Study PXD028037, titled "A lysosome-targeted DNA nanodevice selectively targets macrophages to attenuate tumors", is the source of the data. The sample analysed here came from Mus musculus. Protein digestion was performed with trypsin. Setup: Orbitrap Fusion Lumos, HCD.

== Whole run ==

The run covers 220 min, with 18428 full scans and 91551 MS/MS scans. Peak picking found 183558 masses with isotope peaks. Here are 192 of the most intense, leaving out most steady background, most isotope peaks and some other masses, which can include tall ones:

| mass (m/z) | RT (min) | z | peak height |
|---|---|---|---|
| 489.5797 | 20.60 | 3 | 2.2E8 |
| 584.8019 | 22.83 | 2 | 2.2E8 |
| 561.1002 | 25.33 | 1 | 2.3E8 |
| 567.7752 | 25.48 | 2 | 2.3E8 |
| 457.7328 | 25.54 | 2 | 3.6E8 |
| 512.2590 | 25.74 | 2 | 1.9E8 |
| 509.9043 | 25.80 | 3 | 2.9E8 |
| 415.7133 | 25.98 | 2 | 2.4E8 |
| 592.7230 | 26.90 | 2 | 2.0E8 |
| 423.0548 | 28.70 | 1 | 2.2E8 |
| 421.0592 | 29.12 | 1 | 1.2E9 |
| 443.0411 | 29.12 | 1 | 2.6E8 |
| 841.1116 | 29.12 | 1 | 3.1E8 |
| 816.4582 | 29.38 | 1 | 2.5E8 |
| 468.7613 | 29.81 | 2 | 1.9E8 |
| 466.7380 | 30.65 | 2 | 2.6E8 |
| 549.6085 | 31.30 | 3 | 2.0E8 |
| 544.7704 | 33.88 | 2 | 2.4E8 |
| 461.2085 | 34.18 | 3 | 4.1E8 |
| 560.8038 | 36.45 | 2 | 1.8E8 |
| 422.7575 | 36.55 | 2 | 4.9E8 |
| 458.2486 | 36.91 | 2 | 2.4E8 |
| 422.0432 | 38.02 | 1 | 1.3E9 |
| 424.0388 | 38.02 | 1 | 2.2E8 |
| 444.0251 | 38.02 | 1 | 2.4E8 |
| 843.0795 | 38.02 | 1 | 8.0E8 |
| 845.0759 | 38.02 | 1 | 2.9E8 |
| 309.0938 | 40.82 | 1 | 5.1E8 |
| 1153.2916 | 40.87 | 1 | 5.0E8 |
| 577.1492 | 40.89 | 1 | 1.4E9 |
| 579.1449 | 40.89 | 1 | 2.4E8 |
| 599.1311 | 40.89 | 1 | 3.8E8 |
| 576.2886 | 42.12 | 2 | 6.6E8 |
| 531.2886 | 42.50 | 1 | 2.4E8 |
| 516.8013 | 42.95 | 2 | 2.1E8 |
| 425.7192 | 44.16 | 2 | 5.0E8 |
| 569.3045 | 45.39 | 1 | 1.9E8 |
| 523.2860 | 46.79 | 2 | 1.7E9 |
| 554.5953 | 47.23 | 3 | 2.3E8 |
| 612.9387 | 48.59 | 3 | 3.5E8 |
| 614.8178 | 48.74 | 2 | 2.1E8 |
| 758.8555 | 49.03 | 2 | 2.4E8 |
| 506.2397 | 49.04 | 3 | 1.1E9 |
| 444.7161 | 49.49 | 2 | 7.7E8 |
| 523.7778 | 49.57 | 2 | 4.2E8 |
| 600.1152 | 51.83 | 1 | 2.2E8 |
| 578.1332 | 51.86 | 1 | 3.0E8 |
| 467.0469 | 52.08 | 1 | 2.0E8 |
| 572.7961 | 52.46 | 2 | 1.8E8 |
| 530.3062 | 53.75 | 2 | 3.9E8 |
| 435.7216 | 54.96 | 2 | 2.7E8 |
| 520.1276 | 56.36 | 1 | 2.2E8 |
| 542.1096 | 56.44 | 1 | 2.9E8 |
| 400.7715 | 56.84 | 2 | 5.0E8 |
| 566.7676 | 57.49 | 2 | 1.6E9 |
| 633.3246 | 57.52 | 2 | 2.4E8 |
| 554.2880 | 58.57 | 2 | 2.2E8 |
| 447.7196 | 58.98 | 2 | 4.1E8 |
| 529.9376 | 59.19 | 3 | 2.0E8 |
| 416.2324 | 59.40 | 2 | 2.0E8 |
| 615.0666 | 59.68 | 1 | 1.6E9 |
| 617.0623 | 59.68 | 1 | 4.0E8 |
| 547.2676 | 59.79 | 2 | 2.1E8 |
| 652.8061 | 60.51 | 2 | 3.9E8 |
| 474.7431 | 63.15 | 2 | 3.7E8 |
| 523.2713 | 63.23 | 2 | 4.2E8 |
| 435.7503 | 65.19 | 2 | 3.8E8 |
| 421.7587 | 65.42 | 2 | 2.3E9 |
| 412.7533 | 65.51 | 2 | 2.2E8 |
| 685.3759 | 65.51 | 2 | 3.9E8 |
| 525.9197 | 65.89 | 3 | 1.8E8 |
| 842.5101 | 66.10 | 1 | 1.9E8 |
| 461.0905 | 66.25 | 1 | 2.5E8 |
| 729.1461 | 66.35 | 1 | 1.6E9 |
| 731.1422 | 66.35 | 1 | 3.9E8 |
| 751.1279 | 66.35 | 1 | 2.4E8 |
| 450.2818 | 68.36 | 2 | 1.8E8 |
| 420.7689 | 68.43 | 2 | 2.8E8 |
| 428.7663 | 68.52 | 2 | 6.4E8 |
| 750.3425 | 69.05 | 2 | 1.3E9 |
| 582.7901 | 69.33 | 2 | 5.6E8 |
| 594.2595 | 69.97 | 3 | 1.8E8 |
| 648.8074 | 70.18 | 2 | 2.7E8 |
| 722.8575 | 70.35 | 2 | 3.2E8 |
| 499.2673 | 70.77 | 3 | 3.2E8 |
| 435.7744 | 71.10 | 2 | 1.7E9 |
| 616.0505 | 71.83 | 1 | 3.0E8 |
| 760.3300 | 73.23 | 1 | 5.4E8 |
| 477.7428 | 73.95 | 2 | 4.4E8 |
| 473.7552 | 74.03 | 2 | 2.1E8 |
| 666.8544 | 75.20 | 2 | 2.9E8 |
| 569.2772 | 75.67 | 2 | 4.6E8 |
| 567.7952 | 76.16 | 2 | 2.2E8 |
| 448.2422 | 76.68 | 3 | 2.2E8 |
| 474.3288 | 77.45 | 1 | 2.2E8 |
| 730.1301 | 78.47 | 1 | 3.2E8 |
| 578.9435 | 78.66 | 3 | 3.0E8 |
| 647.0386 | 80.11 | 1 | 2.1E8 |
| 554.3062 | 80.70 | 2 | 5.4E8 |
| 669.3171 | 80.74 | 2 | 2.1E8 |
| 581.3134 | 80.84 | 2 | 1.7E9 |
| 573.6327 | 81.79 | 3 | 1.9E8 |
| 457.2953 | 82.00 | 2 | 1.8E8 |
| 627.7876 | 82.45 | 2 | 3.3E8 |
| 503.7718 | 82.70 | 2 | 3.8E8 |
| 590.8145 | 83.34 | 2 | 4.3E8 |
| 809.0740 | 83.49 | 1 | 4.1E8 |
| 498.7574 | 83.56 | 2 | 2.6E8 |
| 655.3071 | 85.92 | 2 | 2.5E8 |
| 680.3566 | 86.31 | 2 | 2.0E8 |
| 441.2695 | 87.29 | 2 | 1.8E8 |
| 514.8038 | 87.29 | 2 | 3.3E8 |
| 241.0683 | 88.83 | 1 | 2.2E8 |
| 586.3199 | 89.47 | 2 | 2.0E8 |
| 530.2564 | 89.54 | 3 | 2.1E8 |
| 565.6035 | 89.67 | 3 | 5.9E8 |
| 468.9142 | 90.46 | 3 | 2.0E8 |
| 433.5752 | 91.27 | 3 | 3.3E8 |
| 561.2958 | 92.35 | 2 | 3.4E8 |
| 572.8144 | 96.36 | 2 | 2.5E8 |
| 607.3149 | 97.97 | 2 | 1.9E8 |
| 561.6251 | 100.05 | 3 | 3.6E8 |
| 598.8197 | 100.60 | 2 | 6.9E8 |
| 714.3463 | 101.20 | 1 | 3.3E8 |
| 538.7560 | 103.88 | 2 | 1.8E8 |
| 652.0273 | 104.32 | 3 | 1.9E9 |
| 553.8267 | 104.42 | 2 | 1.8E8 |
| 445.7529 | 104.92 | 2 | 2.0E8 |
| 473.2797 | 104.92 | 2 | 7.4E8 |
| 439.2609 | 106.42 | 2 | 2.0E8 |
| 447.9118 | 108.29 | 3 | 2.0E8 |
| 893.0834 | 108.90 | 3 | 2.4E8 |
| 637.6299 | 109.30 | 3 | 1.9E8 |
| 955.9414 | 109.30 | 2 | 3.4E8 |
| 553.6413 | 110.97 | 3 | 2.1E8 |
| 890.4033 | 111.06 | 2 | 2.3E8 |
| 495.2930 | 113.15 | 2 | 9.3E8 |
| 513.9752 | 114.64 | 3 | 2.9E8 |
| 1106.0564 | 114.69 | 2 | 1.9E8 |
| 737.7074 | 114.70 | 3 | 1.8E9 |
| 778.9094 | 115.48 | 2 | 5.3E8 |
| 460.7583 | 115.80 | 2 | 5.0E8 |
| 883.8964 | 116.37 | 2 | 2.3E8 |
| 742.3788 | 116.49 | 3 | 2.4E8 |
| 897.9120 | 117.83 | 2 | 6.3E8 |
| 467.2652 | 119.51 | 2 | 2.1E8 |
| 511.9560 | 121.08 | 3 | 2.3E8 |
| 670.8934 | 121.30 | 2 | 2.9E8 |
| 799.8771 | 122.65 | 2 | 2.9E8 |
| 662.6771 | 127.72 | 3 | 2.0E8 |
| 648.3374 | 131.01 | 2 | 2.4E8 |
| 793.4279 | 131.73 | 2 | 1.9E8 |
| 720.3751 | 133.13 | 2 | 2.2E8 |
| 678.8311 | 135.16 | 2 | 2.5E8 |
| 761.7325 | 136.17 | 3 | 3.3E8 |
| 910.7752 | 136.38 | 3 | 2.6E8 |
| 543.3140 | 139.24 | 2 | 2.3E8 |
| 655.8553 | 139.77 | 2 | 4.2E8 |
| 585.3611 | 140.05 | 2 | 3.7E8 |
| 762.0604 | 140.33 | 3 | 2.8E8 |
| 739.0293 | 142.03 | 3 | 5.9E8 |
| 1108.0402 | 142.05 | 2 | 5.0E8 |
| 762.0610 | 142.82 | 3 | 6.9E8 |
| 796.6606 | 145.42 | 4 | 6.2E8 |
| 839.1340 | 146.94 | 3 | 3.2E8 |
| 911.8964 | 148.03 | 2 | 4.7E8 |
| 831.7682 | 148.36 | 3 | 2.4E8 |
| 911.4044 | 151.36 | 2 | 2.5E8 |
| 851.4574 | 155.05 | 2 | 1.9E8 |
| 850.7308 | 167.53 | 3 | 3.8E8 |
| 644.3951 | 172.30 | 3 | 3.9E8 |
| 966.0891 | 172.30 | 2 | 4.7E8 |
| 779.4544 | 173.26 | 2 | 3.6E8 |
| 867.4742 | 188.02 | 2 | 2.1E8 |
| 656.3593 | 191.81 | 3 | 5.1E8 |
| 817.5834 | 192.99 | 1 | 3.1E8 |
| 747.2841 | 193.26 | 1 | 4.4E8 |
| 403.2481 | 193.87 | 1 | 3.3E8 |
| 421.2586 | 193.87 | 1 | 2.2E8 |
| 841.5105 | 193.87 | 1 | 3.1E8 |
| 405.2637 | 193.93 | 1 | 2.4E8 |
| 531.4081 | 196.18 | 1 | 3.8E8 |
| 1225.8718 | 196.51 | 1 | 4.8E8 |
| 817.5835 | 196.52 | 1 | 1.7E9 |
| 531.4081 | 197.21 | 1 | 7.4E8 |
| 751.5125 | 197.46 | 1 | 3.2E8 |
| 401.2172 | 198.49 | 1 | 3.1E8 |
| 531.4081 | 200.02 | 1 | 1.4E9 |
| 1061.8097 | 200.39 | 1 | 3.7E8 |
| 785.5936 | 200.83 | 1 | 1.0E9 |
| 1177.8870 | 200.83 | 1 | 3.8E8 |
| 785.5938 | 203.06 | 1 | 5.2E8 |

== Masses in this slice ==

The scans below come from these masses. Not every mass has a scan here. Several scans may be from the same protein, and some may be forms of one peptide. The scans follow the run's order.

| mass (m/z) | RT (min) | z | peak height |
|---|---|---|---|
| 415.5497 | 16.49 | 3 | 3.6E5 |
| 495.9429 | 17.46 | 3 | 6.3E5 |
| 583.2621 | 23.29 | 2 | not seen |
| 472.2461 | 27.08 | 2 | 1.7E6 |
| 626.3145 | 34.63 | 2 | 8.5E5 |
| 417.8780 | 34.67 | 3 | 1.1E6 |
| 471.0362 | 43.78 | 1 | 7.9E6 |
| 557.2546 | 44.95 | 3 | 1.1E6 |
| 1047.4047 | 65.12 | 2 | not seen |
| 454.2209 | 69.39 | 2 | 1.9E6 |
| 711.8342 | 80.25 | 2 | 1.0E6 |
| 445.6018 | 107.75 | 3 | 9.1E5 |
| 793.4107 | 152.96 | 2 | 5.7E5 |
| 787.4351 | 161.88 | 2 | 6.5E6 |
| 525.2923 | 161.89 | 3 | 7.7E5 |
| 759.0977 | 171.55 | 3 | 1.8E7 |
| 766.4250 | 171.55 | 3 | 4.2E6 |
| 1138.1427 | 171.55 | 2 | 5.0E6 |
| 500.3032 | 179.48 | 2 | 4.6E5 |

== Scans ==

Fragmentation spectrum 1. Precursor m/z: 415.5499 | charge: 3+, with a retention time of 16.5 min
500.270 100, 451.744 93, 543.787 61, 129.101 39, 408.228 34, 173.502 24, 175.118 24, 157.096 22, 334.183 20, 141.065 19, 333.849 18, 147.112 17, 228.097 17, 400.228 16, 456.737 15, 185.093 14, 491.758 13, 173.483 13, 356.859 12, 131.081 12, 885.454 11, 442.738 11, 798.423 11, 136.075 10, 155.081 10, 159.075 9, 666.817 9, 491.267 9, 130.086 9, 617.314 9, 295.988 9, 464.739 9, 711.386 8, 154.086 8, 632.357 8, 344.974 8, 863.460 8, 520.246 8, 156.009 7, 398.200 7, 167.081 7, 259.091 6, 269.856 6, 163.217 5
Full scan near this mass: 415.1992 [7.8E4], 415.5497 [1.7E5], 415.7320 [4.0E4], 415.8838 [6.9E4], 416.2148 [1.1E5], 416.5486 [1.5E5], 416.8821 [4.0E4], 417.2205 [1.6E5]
Peptide: GTSPSSATRPQR
Posterior probability: 99%
Source protein: Nuclear pore complex protein Nup93 (Nup93, Q8BJ71)
Assigned peaks: a2 = 131.081; b2-H2O = 141.065; int. SP-CO = 157.096; b2 = 159.075; int. SP-H2O = 167.081; y1 = 175.118; int. SP = 185.093; b3-H2O = 228.097; y9+++ = 333.849; y9+++ isotope = 334.183; y3 = 400.228; y7++ = 408.228; y8-H2O++ = 442.738; y8++ = 451.744; y9-H2O++ = 491.267; y9-NH3++ = 491.758; y9++ = 500.270; y10++ = 543.787; y6-NH3 = 711.386; y7-NH3 = 798.423; y8-NH3 = 885.454

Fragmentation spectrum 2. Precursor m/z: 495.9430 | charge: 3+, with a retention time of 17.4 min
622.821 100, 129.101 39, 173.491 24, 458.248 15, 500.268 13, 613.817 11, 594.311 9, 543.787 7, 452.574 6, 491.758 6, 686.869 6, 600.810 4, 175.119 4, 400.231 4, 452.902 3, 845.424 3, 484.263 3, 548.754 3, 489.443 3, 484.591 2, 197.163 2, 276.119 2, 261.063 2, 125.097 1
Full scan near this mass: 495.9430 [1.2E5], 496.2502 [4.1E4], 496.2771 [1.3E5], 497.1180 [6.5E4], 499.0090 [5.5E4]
Compared with scan 1, this peptide measures about 241.18 Da heavier. The peaks in common include scan 1's y1, y3, y9++ and y10++.
Peptide: LKGTSPSSATRPQR
Posterior probability: 99%
Source protein: Nuclear pore complex protein Nup93 (Nup93, Q8BJ71)
Assigned peaks: y1 = 175.119; y3 = 400.231; y13+++ = 458.248; y9-NH3++ = 491.758; y9++ = 500.268; y10++ = 543.787; y11++ = 594.311; y12-H2O++ = 613.817; y12++ = 622.821; y13++ = 686.869

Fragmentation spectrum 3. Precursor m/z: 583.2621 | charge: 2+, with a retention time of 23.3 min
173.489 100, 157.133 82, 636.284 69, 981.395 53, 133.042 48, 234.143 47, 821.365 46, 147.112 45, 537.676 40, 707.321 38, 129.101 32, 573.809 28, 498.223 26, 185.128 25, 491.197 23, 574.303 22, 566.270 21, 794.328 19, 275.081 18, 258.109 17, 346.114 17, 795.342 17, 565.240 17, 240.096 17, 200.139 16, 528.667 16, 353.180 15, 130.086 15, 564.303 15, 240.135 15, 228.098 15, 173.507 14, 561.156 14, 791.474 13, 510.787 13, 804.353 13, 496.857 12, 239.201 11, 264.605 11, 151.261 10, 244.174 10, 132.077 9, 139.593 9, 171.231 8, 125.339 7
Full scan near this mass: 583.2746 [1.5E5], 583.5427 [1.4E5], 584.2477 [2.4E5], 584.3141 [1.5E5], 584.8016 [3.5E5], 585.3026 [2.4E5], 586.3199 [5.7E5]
Peptide: ALC[+57.0215]NAATDDSK
Posterior probability: 99%
Source protein: Chromodomain Y-like protein 2 (Cdyl2, Q9D5D8)
Assigned peaks: y1-H2O = 129.101; y1-NH3 = 130.086; immonium C(cam) = 133.042; y1 = 147.112; a2 = 157.133; b2 = 185.128; y2 = 234.143; int. C[+57.0215]N = 275.081; y9++ = 491.197; y5 = 565.240; y6 = 636.284; y7 = 707.321; y8 = 821.365; y9 = 981.395

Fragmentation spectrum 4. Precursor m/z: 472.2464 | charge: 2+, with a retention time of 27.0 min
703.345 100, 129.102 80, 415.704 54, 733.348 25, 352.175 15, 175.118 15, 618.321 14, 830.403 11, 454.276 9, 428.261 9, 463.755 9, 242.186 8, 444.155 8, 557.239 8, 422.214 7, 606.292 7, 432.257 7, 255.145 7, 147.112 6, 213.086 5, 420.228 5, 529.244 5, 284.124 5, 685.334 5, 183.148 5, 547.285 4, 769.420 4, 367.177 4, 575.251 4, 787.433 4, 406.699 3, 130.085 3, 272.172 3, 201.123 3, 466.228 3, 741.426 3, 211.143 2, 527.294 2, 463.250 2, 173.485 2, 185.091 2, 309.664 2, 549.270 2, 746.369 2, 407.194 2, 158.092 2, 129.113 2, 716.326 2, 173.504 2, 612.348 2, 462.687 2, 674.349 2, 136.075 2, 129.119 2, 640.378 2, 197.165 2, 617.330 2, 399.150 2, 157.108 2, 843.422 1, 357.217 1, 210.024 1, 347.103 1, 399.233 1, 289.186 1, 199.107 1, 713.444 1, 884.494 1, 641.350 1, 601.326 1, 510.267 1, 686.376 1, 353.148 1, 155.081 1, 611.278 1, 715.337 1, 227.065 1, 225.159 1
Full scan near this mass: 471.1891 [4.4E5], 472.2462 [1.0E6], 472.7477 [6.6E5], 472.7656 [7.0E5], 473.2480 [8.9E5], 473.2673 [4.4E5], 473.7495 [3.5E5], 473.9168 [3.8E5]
Peptide: LPDADKER
Posterior probability: 99%
Source protein: Alpha-actinin-1 (Actn1, Q7TPR4)
Assigned peaks: immonium R = 129.113; y1-H2O = 157.108; y1-NH3 = 158.092; y1 = 175.118; a2 = 183.148; b2 = 211.143; int. PDA = 284.124; y5++ = 309.664; y6++ = 367.177; int. PDAD = 399.150; y7-H2O++ = 406.699; y7-NH3++ = 407.194; y7++ = 415.704; y3 = 432.257; y4 = 547.285; y5 = 618.321; y6-H2O = 715.337; y6-NH3 = 716.326; y6 = 733.348; y7 = 830.403

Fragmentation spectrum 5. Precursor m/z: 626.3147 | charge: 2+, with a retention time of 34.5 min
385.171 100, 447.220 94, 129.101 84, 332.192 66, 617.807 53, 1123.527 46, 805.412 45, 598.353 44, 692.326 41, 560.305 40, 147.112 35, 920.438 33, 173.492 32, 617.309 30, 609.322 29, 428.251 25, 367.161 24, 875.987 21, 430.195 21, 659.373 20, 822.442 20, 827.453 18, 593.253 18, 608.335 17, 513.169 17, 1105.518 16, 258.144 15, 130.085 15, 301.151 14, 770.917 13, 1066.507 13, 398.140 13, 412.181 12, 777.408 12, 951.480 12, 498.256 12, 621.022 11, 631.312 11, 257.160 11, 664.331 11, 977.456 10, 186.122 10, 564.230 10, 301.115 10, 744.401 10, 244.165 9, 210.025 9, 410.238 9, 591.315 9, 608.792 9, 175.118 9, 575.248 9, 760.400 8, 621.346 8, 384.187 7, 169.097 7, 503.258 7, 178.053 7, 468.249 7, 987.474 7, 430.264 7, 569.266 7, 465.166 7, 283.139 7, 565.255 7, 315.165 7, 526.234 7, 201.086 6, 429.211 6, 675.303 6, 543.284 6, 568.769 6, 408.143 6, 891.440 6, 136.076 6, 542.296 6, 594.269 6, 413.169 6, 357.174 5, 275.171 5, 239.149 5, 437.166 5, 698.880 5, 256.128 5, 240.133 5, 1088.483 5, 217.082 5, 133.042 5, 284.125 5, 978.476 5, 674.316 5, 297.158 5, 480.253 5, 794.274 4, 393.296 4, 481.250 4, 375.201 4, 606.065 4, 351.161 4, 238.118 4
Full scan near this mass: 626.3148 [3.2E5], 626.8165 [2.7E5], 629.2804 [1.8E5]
Peptide: KGDEYVIN[+0.9840]GQK
Posterior probability: 99%
Source protein: Medium-chain specific acyl-CoA dehydrogenase, mitochondrial (Acadm, P45952)
Assigned peaks: y1-H2O = 129.101; y1-NH3 = 130.085; immonium Y = 136.076; y1 = 147.112; b2-NH3 = 169.097; b2 = 186.122; y2-H2O = 257.160; y2-NH3 = 258.144; y2 = 275.171; b3-H2O = 283.139; b3-NH3 = 284.125; int. N[+0.9840]GQ = 301.115; b3 = 301.151; y3-NH3 = 315.165; y3 = 332.192; int. DEY = 408.143; b4-H2O = 412.181; b4-NH3 = 413.169; y4-H2O = 429.211; b4 = 430.195; y4 = 447.220; y5-NH3 = 543.284; y5 = 560.305; b5-H2O = 575.248; b5 = 593.253; precursor-H2O++ = 617.309; precursor-NH3++ = 617.807; y6 = 659.373; a6 = 664.331; b6-H2O = 674.316; b6-NH3 = 675.303; b6 = 692.326; b7 = 805.412; y7 = 822.442; b8 = 920.438; y8 = 951.480; b9 = 977.456; y9 = 1066.507; b10-NH3 = 1088.483; b10 = 1105.518; y10 = 1123.527

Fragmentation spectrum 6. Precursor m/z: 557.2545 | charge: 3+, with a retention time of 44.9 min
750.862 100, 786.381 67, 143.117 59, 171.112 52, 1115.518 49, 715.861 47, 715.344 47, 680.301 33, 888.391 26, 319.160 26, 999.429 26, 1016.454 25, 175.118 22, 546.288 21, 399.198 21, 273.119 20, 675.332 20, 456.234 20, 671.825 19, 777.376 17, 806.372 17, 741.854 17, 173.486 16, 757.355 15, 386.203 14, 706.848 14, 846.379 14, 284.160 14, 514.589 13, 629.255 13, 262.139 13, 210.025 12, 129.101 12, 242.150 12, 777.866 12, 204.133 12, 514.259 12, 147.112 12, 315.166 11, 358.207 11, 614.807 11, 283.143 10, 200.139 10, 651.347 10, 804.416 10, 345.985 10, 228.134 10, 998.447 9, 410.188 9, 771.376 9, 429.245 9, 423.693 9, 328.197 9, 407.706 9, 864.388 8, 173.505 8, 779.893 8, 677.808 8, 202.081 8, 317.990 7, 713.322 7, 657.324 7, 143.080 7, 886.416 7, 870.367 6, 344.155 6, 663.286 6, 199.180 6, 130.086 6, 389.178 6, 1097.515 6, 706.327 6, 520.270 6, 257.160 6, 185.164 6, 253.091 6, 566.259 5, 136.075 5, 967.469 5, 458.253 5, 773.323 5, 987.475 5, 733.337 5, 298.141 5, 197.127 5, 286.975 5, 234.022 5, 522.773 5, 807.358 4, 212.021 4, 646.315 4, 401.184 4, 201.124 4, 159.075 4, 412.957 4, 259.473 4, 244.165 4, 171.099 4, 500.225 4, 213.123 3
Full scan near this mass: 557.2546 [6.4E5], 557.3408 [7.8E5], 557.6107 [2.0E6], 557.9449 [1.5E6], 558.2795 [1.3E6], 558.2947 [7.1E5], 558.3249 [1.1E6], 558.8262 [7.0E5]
Peptide: AIHDENPSMEGGIN[+0.9840]GK
Posterior probability: 90%
Source protein: DNA (cytosine-5)-methyltransferase 1 (Dnmt1, P13864)
Assigned peaks: y1-H2O = 129.101; y1-NH3 = 130.086; y1 = 147.112; y2 = 204.133; y3 = 319.160; b7++ = 389.178; b8-H2O++ = 423.693; y6 = 546.288; b5 = 566.259; y7-H2O = 657.324; b6-NH3 = 663.286; y7 = 675.332; b6 = 680.301; y8 = 806.372; b8-H2O = 846.379; b8 = 864.388

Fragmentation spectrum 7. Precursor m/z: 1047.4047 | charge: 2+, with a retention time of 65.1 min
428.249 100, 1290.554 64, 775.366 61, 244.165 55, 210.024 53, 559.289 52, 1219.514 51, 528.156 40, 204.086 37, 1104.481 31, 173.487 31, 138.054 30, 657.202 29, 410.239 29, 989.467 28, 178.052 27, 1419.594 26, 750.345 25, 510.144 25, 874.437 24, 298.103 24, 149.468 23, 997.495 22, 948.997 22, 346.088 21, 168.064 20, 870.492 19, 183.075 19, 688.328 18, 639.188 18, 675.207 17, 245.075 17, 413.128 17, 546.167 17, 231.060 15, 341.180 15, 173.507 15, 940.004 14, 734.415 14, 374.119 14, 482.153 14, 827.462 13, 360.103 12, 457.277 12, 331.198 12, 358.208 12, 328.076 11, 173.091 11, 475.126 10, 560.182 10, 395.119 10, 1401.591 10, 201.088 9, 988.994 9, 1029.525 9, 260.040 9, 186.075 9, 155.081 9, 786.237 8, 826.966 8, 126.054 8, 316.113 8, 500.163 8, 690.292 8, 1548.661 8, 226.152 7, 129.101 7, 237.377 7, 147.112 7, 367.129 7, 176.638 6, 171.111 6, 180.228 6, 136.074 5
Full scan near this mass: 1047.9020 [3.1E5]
Peptide: EADDDEEADDDVSEMPSPK
Posterior probability: 99%
Source protein: DNA (cytosine-5)-methyltransferase 1 (Dnmt1, P13864)
Assigned peaks: y1-H2O = 129.101; y1 = 147.112; a2 = 173.091; b2-H2O = 183.075; b2 = 201.088; y2-H2O = 226.152; int. DD = 231.060; y2 = 244.165; int. DE = 245.075; b3-H2O = 298.103; b3 = 316.113; y3 = 331.198; int. DDD = 346.088; int. DDE = 360.103; int. DEE = 374.119; y4-H2O = 410.239; b4-H2O = 413.128; y4 = 428.249; b5-H2O = 528.156; b5 = 546.167; y5 = 559.289; b6-H2O = 657.202; b6 = 675.207; y6 = 688.328; y7 = 775.366; b7-H2O = 786.237; y8 = 874.437; y9 = 989.467; y10 = 1104.481; y11 = 1219.514; y12 = 1290.554; y13-H2O = 1401.591; y13 = 1419.594; y14 = 1548.661

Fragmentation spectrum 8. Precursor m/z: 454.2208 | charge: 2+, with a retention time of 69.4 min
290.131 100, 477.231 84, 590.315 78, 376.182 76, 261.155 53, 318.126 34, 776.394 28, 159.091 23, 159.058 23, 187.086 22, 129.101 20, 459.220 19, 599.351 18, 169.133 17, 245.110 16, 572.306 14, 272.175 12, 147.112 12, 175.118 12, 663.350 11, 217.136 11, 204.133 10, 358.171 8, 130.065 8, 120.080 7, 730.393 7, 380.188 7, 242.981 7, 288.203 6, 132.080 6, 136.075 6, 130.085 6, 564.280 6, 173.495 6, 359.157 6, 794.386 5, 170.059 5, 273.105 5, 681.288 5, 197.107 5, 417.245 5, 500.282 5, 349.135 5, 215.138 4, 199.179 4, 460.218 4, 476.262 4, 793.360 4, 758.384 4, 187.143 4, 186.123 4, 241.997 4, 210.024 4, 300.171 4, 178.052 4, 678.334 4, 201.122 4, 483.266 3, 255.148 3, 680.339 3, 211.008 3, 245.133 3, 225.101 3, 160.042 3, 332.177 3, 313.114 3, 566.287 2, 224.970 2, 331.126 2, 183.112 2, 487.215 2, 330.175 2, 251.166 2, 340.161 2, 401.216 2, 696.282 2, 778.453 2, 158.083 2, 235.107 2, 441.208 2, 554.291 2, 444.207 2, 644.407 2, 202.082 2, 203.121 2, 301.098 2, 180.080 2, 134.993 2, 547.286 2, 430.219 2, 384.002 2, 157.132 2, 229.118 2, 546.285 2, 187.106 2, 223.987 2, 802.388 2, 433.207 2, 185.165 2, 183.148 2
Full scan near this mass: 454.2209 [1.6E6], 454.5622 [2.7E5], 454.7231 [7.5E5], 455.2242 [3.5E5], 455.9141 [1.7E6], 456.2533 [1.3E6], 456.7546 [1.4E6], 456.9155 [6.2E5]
Peptide: MWITN[+0.9840]GGK
Posterior probability: 99%
Source protein: Medium-chain specific acyl-CoA dehydrogenase, mitochondrial (Acadm, P45952)
Assigned peaks: y1-H2O = 129.101; y1-NH3 = 130.085; y1 = 147.112; immonium W = 159.091; y4-NH3++ = 180.080; y2-H2O = 186.123; y2-NH3 = 187.106; int. IT-CO = 187.143; y2 = 204.133; int. IT = 215.138; y3 = 261.155; int. WI-CO = 272.175; a2 = 290.131; int. WI = 300.171; b2 = 318.126; int. TN[+0.9840]GG = 331.126; y4-H2O = 358.171; y4-NH3 = 359.157; y4 = 376.182; y7-NH3++ = 380.188; int. WIT = 401.216; y5-H2O = 459.220; y5 = 477.231; y6-H2O = 572.306; y6 = 590.315; y7-H2O = 758.384; y7 = 776.394

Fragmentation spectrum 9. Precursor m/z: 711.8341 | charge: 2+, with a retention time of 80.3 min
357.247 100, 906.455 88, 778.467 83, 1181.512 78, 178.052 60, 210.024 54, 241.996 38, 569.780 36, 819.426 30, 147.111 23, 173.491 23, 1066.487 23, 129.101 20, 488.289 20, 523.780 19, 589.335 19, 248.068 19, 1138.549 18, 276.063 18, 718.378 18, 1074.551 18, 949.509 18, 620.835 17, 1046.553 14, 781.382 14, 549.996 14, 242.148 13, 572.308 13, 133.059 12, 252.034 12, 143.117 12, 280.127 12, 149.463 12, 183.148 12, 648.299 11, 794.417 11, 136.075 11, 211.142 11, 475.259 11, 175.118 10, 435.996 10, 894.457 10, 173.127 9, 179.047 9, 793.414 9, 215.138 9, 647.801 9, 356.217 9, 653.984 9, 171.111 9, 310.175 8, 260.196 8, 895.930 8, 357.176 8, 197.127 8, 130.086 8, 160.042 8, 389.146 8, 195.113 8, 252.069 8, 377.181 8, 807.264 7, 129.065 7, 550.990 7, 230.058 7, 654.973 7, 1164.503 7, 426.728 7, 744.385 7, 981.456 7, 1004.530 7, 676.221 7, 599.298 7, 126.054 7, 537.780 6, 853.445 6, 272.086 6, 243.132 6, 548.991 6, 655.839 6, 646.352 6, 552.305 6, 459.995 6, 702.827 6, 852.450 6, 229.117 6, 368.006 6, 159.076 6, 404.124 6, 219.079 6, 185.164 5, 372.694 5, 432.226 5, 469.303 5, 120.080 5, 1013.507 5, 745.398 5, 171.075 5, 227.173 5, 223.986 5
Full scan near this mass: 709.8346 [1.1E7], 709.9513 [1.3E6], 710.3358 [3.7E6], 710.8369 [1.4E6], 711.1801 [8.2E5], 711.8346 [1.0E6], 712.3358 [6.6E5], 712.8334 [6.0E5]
Peptide: AGLN[+0.9840]C[+57.0215]STETMPIK
Posterior probability: 99%
Source protein: Eukaryotic translation initiation factor 2 subunit 1 (Eif2s1, Q6ZWX6)
Assigned peaks: b2 = 129.065; y1-H2O = 129.101; y1-NH3 = 130.086; y1 = 147.111; b3 = 242.148; y2 = 260.196; b4 = 357.176; y3 = 357.247; int. LN[+0.9840]C[+57.0215] = 389.146; y4 = 488.289; y5-NH3 = 572.308; y5 = 589.335; y11++ = 647.801; y11++ isotope = 648.299; precursor-H2O++ = 702.827; y6 = 718.378; y7 = 819.426; y8 = 906.455; y9 = 1066.487; y10 = 1181.512

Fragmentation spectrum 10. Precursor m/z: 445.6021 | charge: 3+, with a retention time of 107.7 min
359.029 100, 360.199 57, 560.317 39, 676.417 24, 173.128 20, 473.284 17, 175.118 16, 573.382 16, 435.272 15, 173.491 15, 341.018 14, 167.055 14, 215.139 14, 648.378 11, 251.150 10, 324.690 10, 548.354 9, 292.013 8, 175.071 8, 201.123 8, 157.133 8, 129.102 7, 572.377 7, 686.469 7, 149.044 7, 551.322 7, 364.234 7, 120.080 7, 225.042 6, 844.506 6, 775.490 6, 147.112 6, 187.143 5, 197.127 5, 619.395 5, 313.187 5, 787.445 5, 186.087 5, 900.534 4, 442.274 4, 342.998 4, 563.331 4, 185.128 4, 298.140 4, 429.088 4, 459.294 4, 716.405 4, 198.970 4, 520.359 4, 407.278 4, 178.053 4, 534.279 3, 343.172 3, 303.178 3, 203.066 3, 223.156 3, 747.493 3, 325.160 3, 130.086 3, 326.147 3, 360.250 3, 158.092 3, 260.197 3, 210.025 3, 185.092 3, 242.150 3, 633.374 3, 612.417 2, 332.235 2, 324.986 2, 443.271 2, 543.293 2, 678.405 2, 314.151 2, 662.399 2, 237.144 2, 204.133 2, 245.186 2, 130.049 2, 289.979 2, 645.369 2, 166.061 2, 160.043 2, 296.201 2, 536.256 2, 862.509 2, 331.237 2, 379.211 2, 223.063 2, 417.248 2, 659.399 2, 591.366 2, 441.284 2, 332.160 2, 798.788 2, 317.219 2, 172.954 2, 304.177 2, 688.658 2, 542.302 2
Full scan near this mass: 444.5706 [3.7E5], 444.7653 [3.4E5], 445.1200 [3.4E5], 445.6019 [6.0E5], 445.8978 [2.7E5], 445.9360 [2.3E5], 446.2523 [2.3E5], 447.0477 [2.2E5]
Peptide: ALIHLAGVSLGQR
Posterior probability: 99%
Source protein: DNA (cytosine-5)-methyltransferase 1 (Dnmt1, P13864)
Assigned peaks: a2 = 157.133; y1-NH3 = 158.092; y1 = 175.118; b2 = 185.128; y4++ = 237.144; int. LAG = 242.150; y2 = 303.178; y3-NH3 = 343.172; y3 = 360.199; int. LIH = 364.234; int. HLAG = 379.211; a4 = 407.278; b4 = 435.272; y4 = 473.284; a5 = 520.359; y5-H2O = 542.302; y5-NH3 = 543.293; b5 = 548.354; y5 = 560.317; b6 = 619.395; b7 = 676.417; y7 = 716.405; a8 = 747.493; b8 = 775.490; y8 = 787.445; b9-H2O = 844.506; b9 = 862.509; y9 = 900.534

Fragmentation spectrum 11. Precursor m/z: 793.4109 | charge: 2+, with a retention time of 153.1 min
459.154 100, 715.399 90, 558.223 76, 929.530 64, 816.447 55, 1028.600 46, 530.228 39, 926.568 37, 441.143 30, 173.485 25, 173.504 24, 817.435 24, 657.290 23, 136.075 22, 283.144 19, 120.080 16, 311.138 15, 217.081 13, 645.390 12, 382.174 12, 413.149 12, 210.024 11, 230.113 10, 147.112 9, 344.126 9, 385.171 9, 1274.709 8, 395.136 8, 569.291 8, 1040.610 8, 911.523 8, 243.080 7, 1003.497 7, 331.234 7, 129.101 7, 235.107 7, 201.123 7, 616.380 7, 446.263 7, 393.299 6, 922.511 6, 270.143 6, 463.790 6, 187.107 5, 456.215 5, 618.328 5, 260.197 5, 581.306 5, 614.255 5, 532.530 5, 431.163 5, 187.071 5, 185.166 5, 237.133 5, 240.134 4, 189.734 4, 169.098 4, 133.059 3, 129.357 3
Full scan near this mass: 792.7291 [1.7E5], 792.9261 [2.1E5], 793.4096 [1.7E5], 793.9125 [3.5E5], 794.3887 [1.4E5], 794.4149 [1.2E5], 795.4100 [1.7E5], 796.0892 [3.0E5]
Peptide: [-17.0265]-QMTDVVLTPATDALK
Posterior probability: 99%
Source protein: Nuclear pore complex protein Nup93 (Nup93, Q8BJ71)
Assigned peaks: y1-H2O = 129.101; y1 = 147.112; int. PA = 169.098; int. DA = 187.071; int. TD = 217.081; b2 = 243.080; y2 = 260.197; int. TPA = 270.143; y3 = 331.234; b3 = 344.126; int. PATD = 385.171; b4-H2O = 441.143; y4 = 446.263; b4 = 459.154; a5 = 530.228; b5 = 558.223; int. PATDAL = 569.291; b6 = 657.290; y7 = 715.399; y8 = 816.447; y9-H2O = 911.523; y9 = 929.530; y10 = 1028.600
Apparently also in the isolation window: FYAYNPLAGGLLTGK [z=2] - b2 = 311.138; b3 = 382.174; y7 = 645.390; y10 = 926.568; y11 = 1040.610; y13 = 1274.709

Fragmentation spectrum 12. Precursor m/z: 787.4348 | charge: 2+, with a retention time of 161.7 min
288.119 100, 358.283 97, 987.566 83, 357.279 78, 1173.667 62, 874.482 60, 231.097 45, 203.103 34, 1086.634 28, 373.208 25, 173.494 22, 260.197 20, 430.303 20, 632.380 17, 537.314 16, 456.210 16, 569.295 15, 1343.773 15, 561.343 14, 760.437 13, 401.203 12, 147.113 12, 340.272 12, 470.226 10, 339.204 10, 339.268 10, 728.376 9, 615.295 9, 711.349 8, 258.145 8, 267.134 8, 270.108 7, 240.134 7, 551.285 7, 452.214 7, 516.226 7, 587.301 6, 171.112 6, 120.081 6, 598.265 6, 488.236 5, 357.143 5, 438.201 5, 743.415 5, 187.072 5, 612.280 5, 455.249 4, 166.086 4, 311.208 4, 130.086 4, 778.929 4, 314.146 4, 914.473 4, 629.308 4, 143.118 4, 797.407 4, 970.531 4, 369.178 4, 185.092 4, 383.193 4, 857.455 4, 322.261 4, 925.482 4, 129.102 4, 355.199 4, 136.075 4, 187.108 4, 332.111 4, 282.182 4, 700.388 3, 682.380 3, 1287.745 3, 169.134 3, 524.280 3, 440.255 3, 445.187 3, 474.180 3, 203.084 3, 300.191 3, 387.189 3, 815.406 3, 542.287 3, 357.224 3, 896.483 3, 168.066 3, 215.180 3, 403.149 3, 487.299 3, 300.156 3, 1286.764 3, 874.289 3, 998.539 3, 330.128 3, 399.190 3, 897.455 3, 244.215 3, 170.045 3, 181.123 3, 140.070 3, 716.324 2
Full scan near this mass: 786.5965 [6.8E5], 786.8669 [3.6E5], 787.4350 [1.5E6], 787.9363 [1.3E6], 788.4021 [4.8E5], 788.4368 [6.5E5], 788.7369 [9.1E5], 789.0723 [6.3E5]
Peptide: TEGLSVLNQAMAVIK
Posterior probability: 99%
Source protein: Eukaryotic translation initiation factor 2 subunit 1 (Eif2s1, Q6ZWX6)
Assigned peaks: y1-H2O = 129.102; y1-NH3 = 130.086; int. GL-CO = 143.118; y1 = 147.113; int. GL = 171.112; int. EG = 187.072; int. SV = 187.108; int. AM = 203.084; a2 = 203.103; b2 = 231.097; int. GLS-H2O = 240.134; int. GLS = 258.145; y2 = 260.197; b3-H2O = 270.108; int. LSV-H2O = 282.182; b3 = 288.119; int. EGL = 300.156; int. LSV = 300.191; int. NQA = 314.146; a4 = 373.208; b4-H2O = 383.193; int. EGLS = 387.189; b4 = 401.203; y4 = 430.303; int. NQAM = 445.187; b5-H2O = 470.226; b5 = 488.236; y5 = 561.343; b6-H2O = 569.295; b6 = 587.301; y6 = 632.380; b7-H2O = 682.380; b7 = 700.388; y7-NH3 = 743.415; y7 = 760.437; precursor-NH3++ = 778.929; b8-NH3 = 797.407; y8-NH3 = 857.455; y8 = 874.482; y9-NH3 = 970.531; y9 = 987.566; y10 = 1086.634; y11 = 1173.667; y13 = 1343.773

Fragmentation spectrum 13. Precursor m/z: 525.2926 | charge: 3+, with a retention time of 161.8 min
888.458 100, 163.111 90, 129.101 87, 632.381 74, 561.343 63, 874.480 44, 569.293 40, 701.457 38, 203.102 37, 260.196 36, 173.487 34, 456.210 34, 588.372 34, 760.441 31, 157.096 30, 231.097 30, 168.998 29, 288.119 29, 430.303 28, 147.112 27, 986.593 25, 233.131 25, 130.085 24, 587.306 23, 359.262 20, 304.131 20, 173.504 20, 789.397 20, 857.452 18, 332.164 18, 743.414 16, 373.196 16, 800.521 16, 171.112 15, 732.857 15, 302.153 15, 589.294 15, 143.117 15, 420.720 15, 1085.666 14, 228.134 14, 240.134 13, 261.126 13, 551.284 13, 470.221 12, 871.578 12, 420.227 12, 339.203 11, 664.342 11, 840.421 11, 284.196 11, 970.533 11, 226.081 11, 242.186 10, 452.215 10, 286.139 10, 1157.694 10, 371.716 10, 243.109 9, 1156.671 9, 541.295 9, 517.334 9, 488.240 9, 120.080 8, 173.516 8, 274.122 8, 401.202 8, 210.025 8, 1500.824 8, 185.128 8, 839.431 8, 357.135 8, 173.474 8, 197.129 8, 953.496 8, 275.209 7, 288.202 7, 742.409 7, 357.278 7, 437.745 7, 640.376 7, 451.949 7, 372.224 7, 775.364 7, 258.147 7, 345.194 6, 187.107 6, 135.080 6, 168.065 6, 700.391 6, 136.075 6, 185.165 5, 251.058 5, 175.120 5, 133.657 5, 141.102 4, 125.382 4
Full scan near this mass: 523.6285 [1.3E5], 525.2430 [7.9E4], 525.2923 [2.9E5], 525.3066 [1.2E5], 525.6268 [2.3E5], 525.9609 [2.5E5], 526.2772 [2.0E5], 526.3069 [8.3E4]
Same neutral mass as scan 12, at another charge and at about the same time. Recurring here: scan 12's b7, y1, y2, y4, y5, y6, y7 and y8.
Peptide: TEGLSVLNQAMAVIK
Posterior probability: 99%
Source protein: Eukaryotic translation initiation factor 2 subunit 1 (Eif2s1, Q6ZWX6)
Assigned peaks: y1-H2O = 129.101; y1-NH3 = 130.085; y1 = 147.112; a2 = 203.102; b2 = 231.097; int. GLS-H2O = 240.134; y2-H2O = 242.186; int. GLS = 258.147; y2 = 260.196; int. AMA = 274.122; int. AVI = 284.196; b3 = 288.119; int. MAV = 302.153; y3 = 359.262; b4 = 401.202; y4 = 430.303; y8++ = 437.745; b5-H2O = 470.221; b5 = 488.240; y5 = 561.343; b6-H2O = 569.293; b6 = 587.306; y6 = 632.381; b7 = 700.391; y7-NH3 = 743.414; y7 = 760.441; y8-NH3 = 857.452; y8 = 874.480; y9-NH3 = 970.533

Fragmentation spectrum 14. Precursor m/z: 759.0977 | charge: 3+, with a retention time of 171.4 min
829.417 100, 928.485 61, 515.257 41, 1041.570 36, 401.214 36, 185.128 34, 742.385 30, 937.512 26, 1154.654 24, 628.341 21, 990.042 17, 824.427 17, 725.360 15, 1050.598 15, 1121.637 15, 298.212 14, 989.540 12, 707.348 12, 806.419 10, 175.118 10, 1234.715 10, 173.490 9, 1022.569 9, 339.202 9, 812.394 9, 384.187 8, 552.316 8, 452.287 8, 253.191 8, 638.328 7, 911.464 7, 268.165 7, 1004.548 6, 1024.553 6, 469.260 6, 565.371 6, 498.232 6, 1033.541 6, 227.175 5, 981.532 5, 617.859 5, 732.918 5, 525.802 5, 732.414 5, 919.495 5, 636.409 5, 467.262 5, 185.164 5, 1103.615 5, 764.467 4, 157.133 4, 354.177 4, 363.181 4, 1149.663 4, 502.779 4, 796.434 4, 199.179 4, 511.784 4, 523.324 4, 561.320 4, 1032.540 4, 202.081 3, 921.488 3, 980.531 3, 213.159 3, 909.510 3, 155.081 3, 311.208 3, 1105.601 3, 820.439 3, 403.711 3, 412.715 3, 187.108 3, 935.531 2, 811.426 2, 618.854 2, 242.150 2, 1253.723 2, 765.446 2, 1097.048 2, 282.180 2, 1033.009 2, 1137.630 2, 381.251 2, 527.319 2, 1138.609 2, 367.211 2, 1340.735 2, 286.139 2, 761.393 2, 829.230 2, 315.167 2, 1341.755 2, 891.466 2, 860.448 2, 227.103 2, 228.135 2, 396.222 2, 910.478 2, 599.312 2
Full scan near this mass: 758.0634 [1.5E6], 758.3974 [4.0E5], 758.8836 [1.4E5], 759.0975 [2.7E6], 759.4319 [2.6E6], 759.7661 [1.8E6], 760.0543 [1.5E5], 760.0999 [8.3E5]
Peptide: IAIPGLAGAGNSVLLVSNLNPER
Posterior probability: 99%
Source protein: Polypyrimidine tract-binding protein 1 (Ptbp1, P17225)
Assigned peaks: int. PG = 155.081; a2 = 157.133; y1 = 175.118; b2 = 185.128; int. VL-CO = 185.164; int. SV = 187.108; int. LL-CO = 199.179; int. NS = 202.081; int. VL = 213.159; int. PE = 227.103; int. LL = 227.175; int. NL = 228.135; int. GLA = 242.150; int. IPG = 268.165; int. AIP = 282.180; b3 = 298.212; int. SNL = 315.167; int. AIPG = 339.202; y6-NH3++ = 363.181; int. IPGL = 381.251; y3-NH3 = 384.187; int. PGLAG = 396.222; y3 = 401.214; b5 = 452.287; int. PGLAGA = 467.262; y4-NH3 = 498.232; y4 = 515.257; b6 = 565.371; y11-NH3++ = 618.854; y5 = 628.341; b7 = 636.409; y6-NH3 = 725.360; y6 = 742.385; b9 = 764.467; y7-NH3 = 812.394; y16++ = 820.439; y7 = 829.417; y8-H2O = 910.478; y8-NH3 = 911.464; y8 = 928.485; b11 = 935.531; y20-H2O++ = 980.531; y20++ = 989.540; y20++ isotope = 990.042; b12-H2O = 1004.548; b12 = 1022.569; y9 = 1041.570; b13-H2O = 1103.615; b13 = 1121.637; y10-NH3 = 1137.630; y10 = 1154.654; b14 = 1234.715; y11 = 1253.723

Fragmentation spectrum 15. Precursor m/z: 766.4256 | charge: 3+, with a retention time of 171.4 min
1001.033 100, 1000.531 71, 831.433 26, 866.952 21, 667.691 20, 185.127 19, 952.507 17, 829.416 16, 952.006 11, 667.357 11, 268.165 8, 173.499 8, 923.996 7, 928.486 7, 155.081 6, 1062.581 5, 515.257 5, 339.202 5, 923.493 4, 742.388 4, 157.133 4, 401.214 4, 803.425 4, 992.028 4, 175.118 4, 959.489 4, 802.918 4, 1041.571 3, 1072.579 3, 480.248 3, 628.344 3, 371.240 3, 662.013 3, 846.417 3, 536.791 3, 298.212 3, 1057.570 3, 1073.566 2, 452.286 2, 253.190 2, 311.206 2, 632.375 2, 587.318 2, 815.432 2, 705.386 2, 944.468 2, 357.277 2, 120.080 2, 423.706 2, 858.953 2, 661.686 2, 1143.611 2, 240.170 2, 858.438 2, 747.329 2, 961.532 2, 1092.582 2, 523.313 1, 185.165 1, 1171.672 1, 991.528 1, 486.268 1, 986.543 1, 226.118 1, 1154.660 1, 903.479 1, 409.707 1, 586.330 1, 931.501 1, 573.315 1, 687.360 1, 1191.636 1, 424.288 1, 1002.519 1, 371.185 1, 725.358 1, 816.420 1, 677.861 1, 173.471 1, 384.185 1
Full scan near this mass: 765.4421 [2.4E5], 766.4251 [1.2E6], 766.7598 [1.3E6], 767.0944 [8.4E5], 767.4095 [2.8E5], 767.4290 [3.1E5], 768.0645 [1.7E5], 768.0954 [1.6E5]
Peptide: unassigned

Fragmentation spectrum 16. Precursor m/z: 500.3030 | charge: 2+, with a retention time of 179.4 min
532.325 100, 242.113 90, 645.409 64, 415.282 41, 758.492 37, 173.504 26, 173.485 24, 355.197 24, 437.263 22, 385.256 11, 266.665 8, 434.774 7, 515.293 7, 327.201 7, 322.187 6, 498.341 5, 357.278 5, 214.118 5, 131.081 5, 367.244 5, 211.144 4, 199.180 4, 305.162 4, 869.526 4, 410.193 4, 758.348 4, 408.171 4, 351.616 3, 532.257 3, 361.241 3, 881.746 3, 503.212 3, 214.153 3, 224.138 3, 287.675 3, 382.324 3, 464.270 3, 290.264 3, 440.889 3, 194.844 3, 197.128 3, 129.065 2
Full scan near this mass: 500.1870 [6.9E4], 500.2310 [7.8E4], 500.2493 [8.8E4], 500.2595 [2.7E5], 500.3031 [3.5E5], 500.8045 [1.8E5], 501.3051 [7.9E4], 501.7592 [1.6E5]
Peptide: SGPIIFLPR
Posterior probability: 65%
Next best: SGIPIFLPR (10%)
The peaks leave doubt about the order of one residue pair.
Assigned peaks (top candidate): int. PI = 211.144; a3 = 214.118; b3 = 242.113; y4++ = 266.665; a4 = 327.201; b4 = 355.197; y3-H2O = 367.244; y3 = 385.256; y4-NH3 = 515.293; y4 = 532.325; y5 = 645.409; y6 = 758.492

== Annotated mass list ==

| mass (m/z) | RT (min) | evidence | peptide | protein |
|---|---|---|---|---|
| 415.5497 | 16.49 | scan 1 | GTSPSSATRPQR | Nup93 |
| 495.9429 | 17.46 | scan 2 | LKGTSPSSATRPQR | Nup93 |
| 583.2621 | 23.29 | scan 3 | ALC[+57.0215]NAATDDSK | Cdyl2 |
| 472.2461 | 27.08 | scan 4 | LPDADKER | Actn1 |
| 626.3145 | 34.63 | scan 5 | KGDEYVIN[+0.9840]GQK | Acadm |
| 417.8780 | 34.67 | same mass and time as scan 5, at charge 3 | KGDEYVIN[+0.9840]GQK | Acadm |
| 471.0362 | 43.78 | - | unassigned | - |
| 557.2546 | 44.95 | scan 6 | AIHDENPSMEGGIN[+0.9840]GK | Dnmt1 |
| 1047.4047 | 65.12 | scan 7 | EADDDEEADDDVSEMPSPK | Dnmt1 |
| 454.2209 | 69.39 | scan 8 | MWITN[+0.9840]GGK | Acadm |
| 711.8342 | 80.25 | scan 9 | AGLN[+0.9840]C[+57.0215]STETMPIK | Eif2s1 |
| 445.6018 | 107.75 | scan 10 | ALIHLAGVSLGQR | Dnmt1 |
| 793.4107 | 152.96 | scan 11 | [-17.0265]-QMTDVVLTPATDALK | Nup93 |
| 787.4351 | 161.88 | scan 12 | TEGLSVLNQAMAVIK | Eif2s1 |
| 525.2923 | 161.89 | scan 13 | TEGLSVLNQAMAVIK | Eif2s1 |
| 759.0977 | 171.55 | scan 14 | IAIPGLAGAGNSVLLVSNLNPER | Ptbp1 |
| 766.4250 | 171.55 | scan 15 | unassigned | - |
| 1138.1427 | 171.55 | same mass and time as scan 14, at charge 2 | IAIPGLAGAGNSVLLVSNLNPER | Ptbp1 |
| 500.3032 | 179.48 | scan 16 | SGPIIFLPR (uncertain) | - |

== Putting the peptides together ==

- Scans 1, 2 and 11: 3 peptides of Nuclear pore complex protein Nup93 (Nup93, Q8BJ71). These scans cover residues 229-243 and 763-776 of its 819 residues.
- Scans 5 and 8: 2 peptides of Medium-chain specific acyl-CoA dehydrogenase, mitochondrial (Acadm, P45952). These scans cover residues 179-197 of its 421 residues.
- Scans 6, 7 and 10: 3 peptides of DNA (cytosine-5)-methyltransferase 1 (Dnmt1, P13864). These scans cover residues 447-462, 589-601 and 701-719 of its 1620 residues.
- Scans 9, 12 and 13: 2 peptides of Eukaryotic translation initiation factor 2 subunit 1 (Eif2s1, Q6ZWX6). These scans cover residues 214-226 and 245-259 of its 315 residues.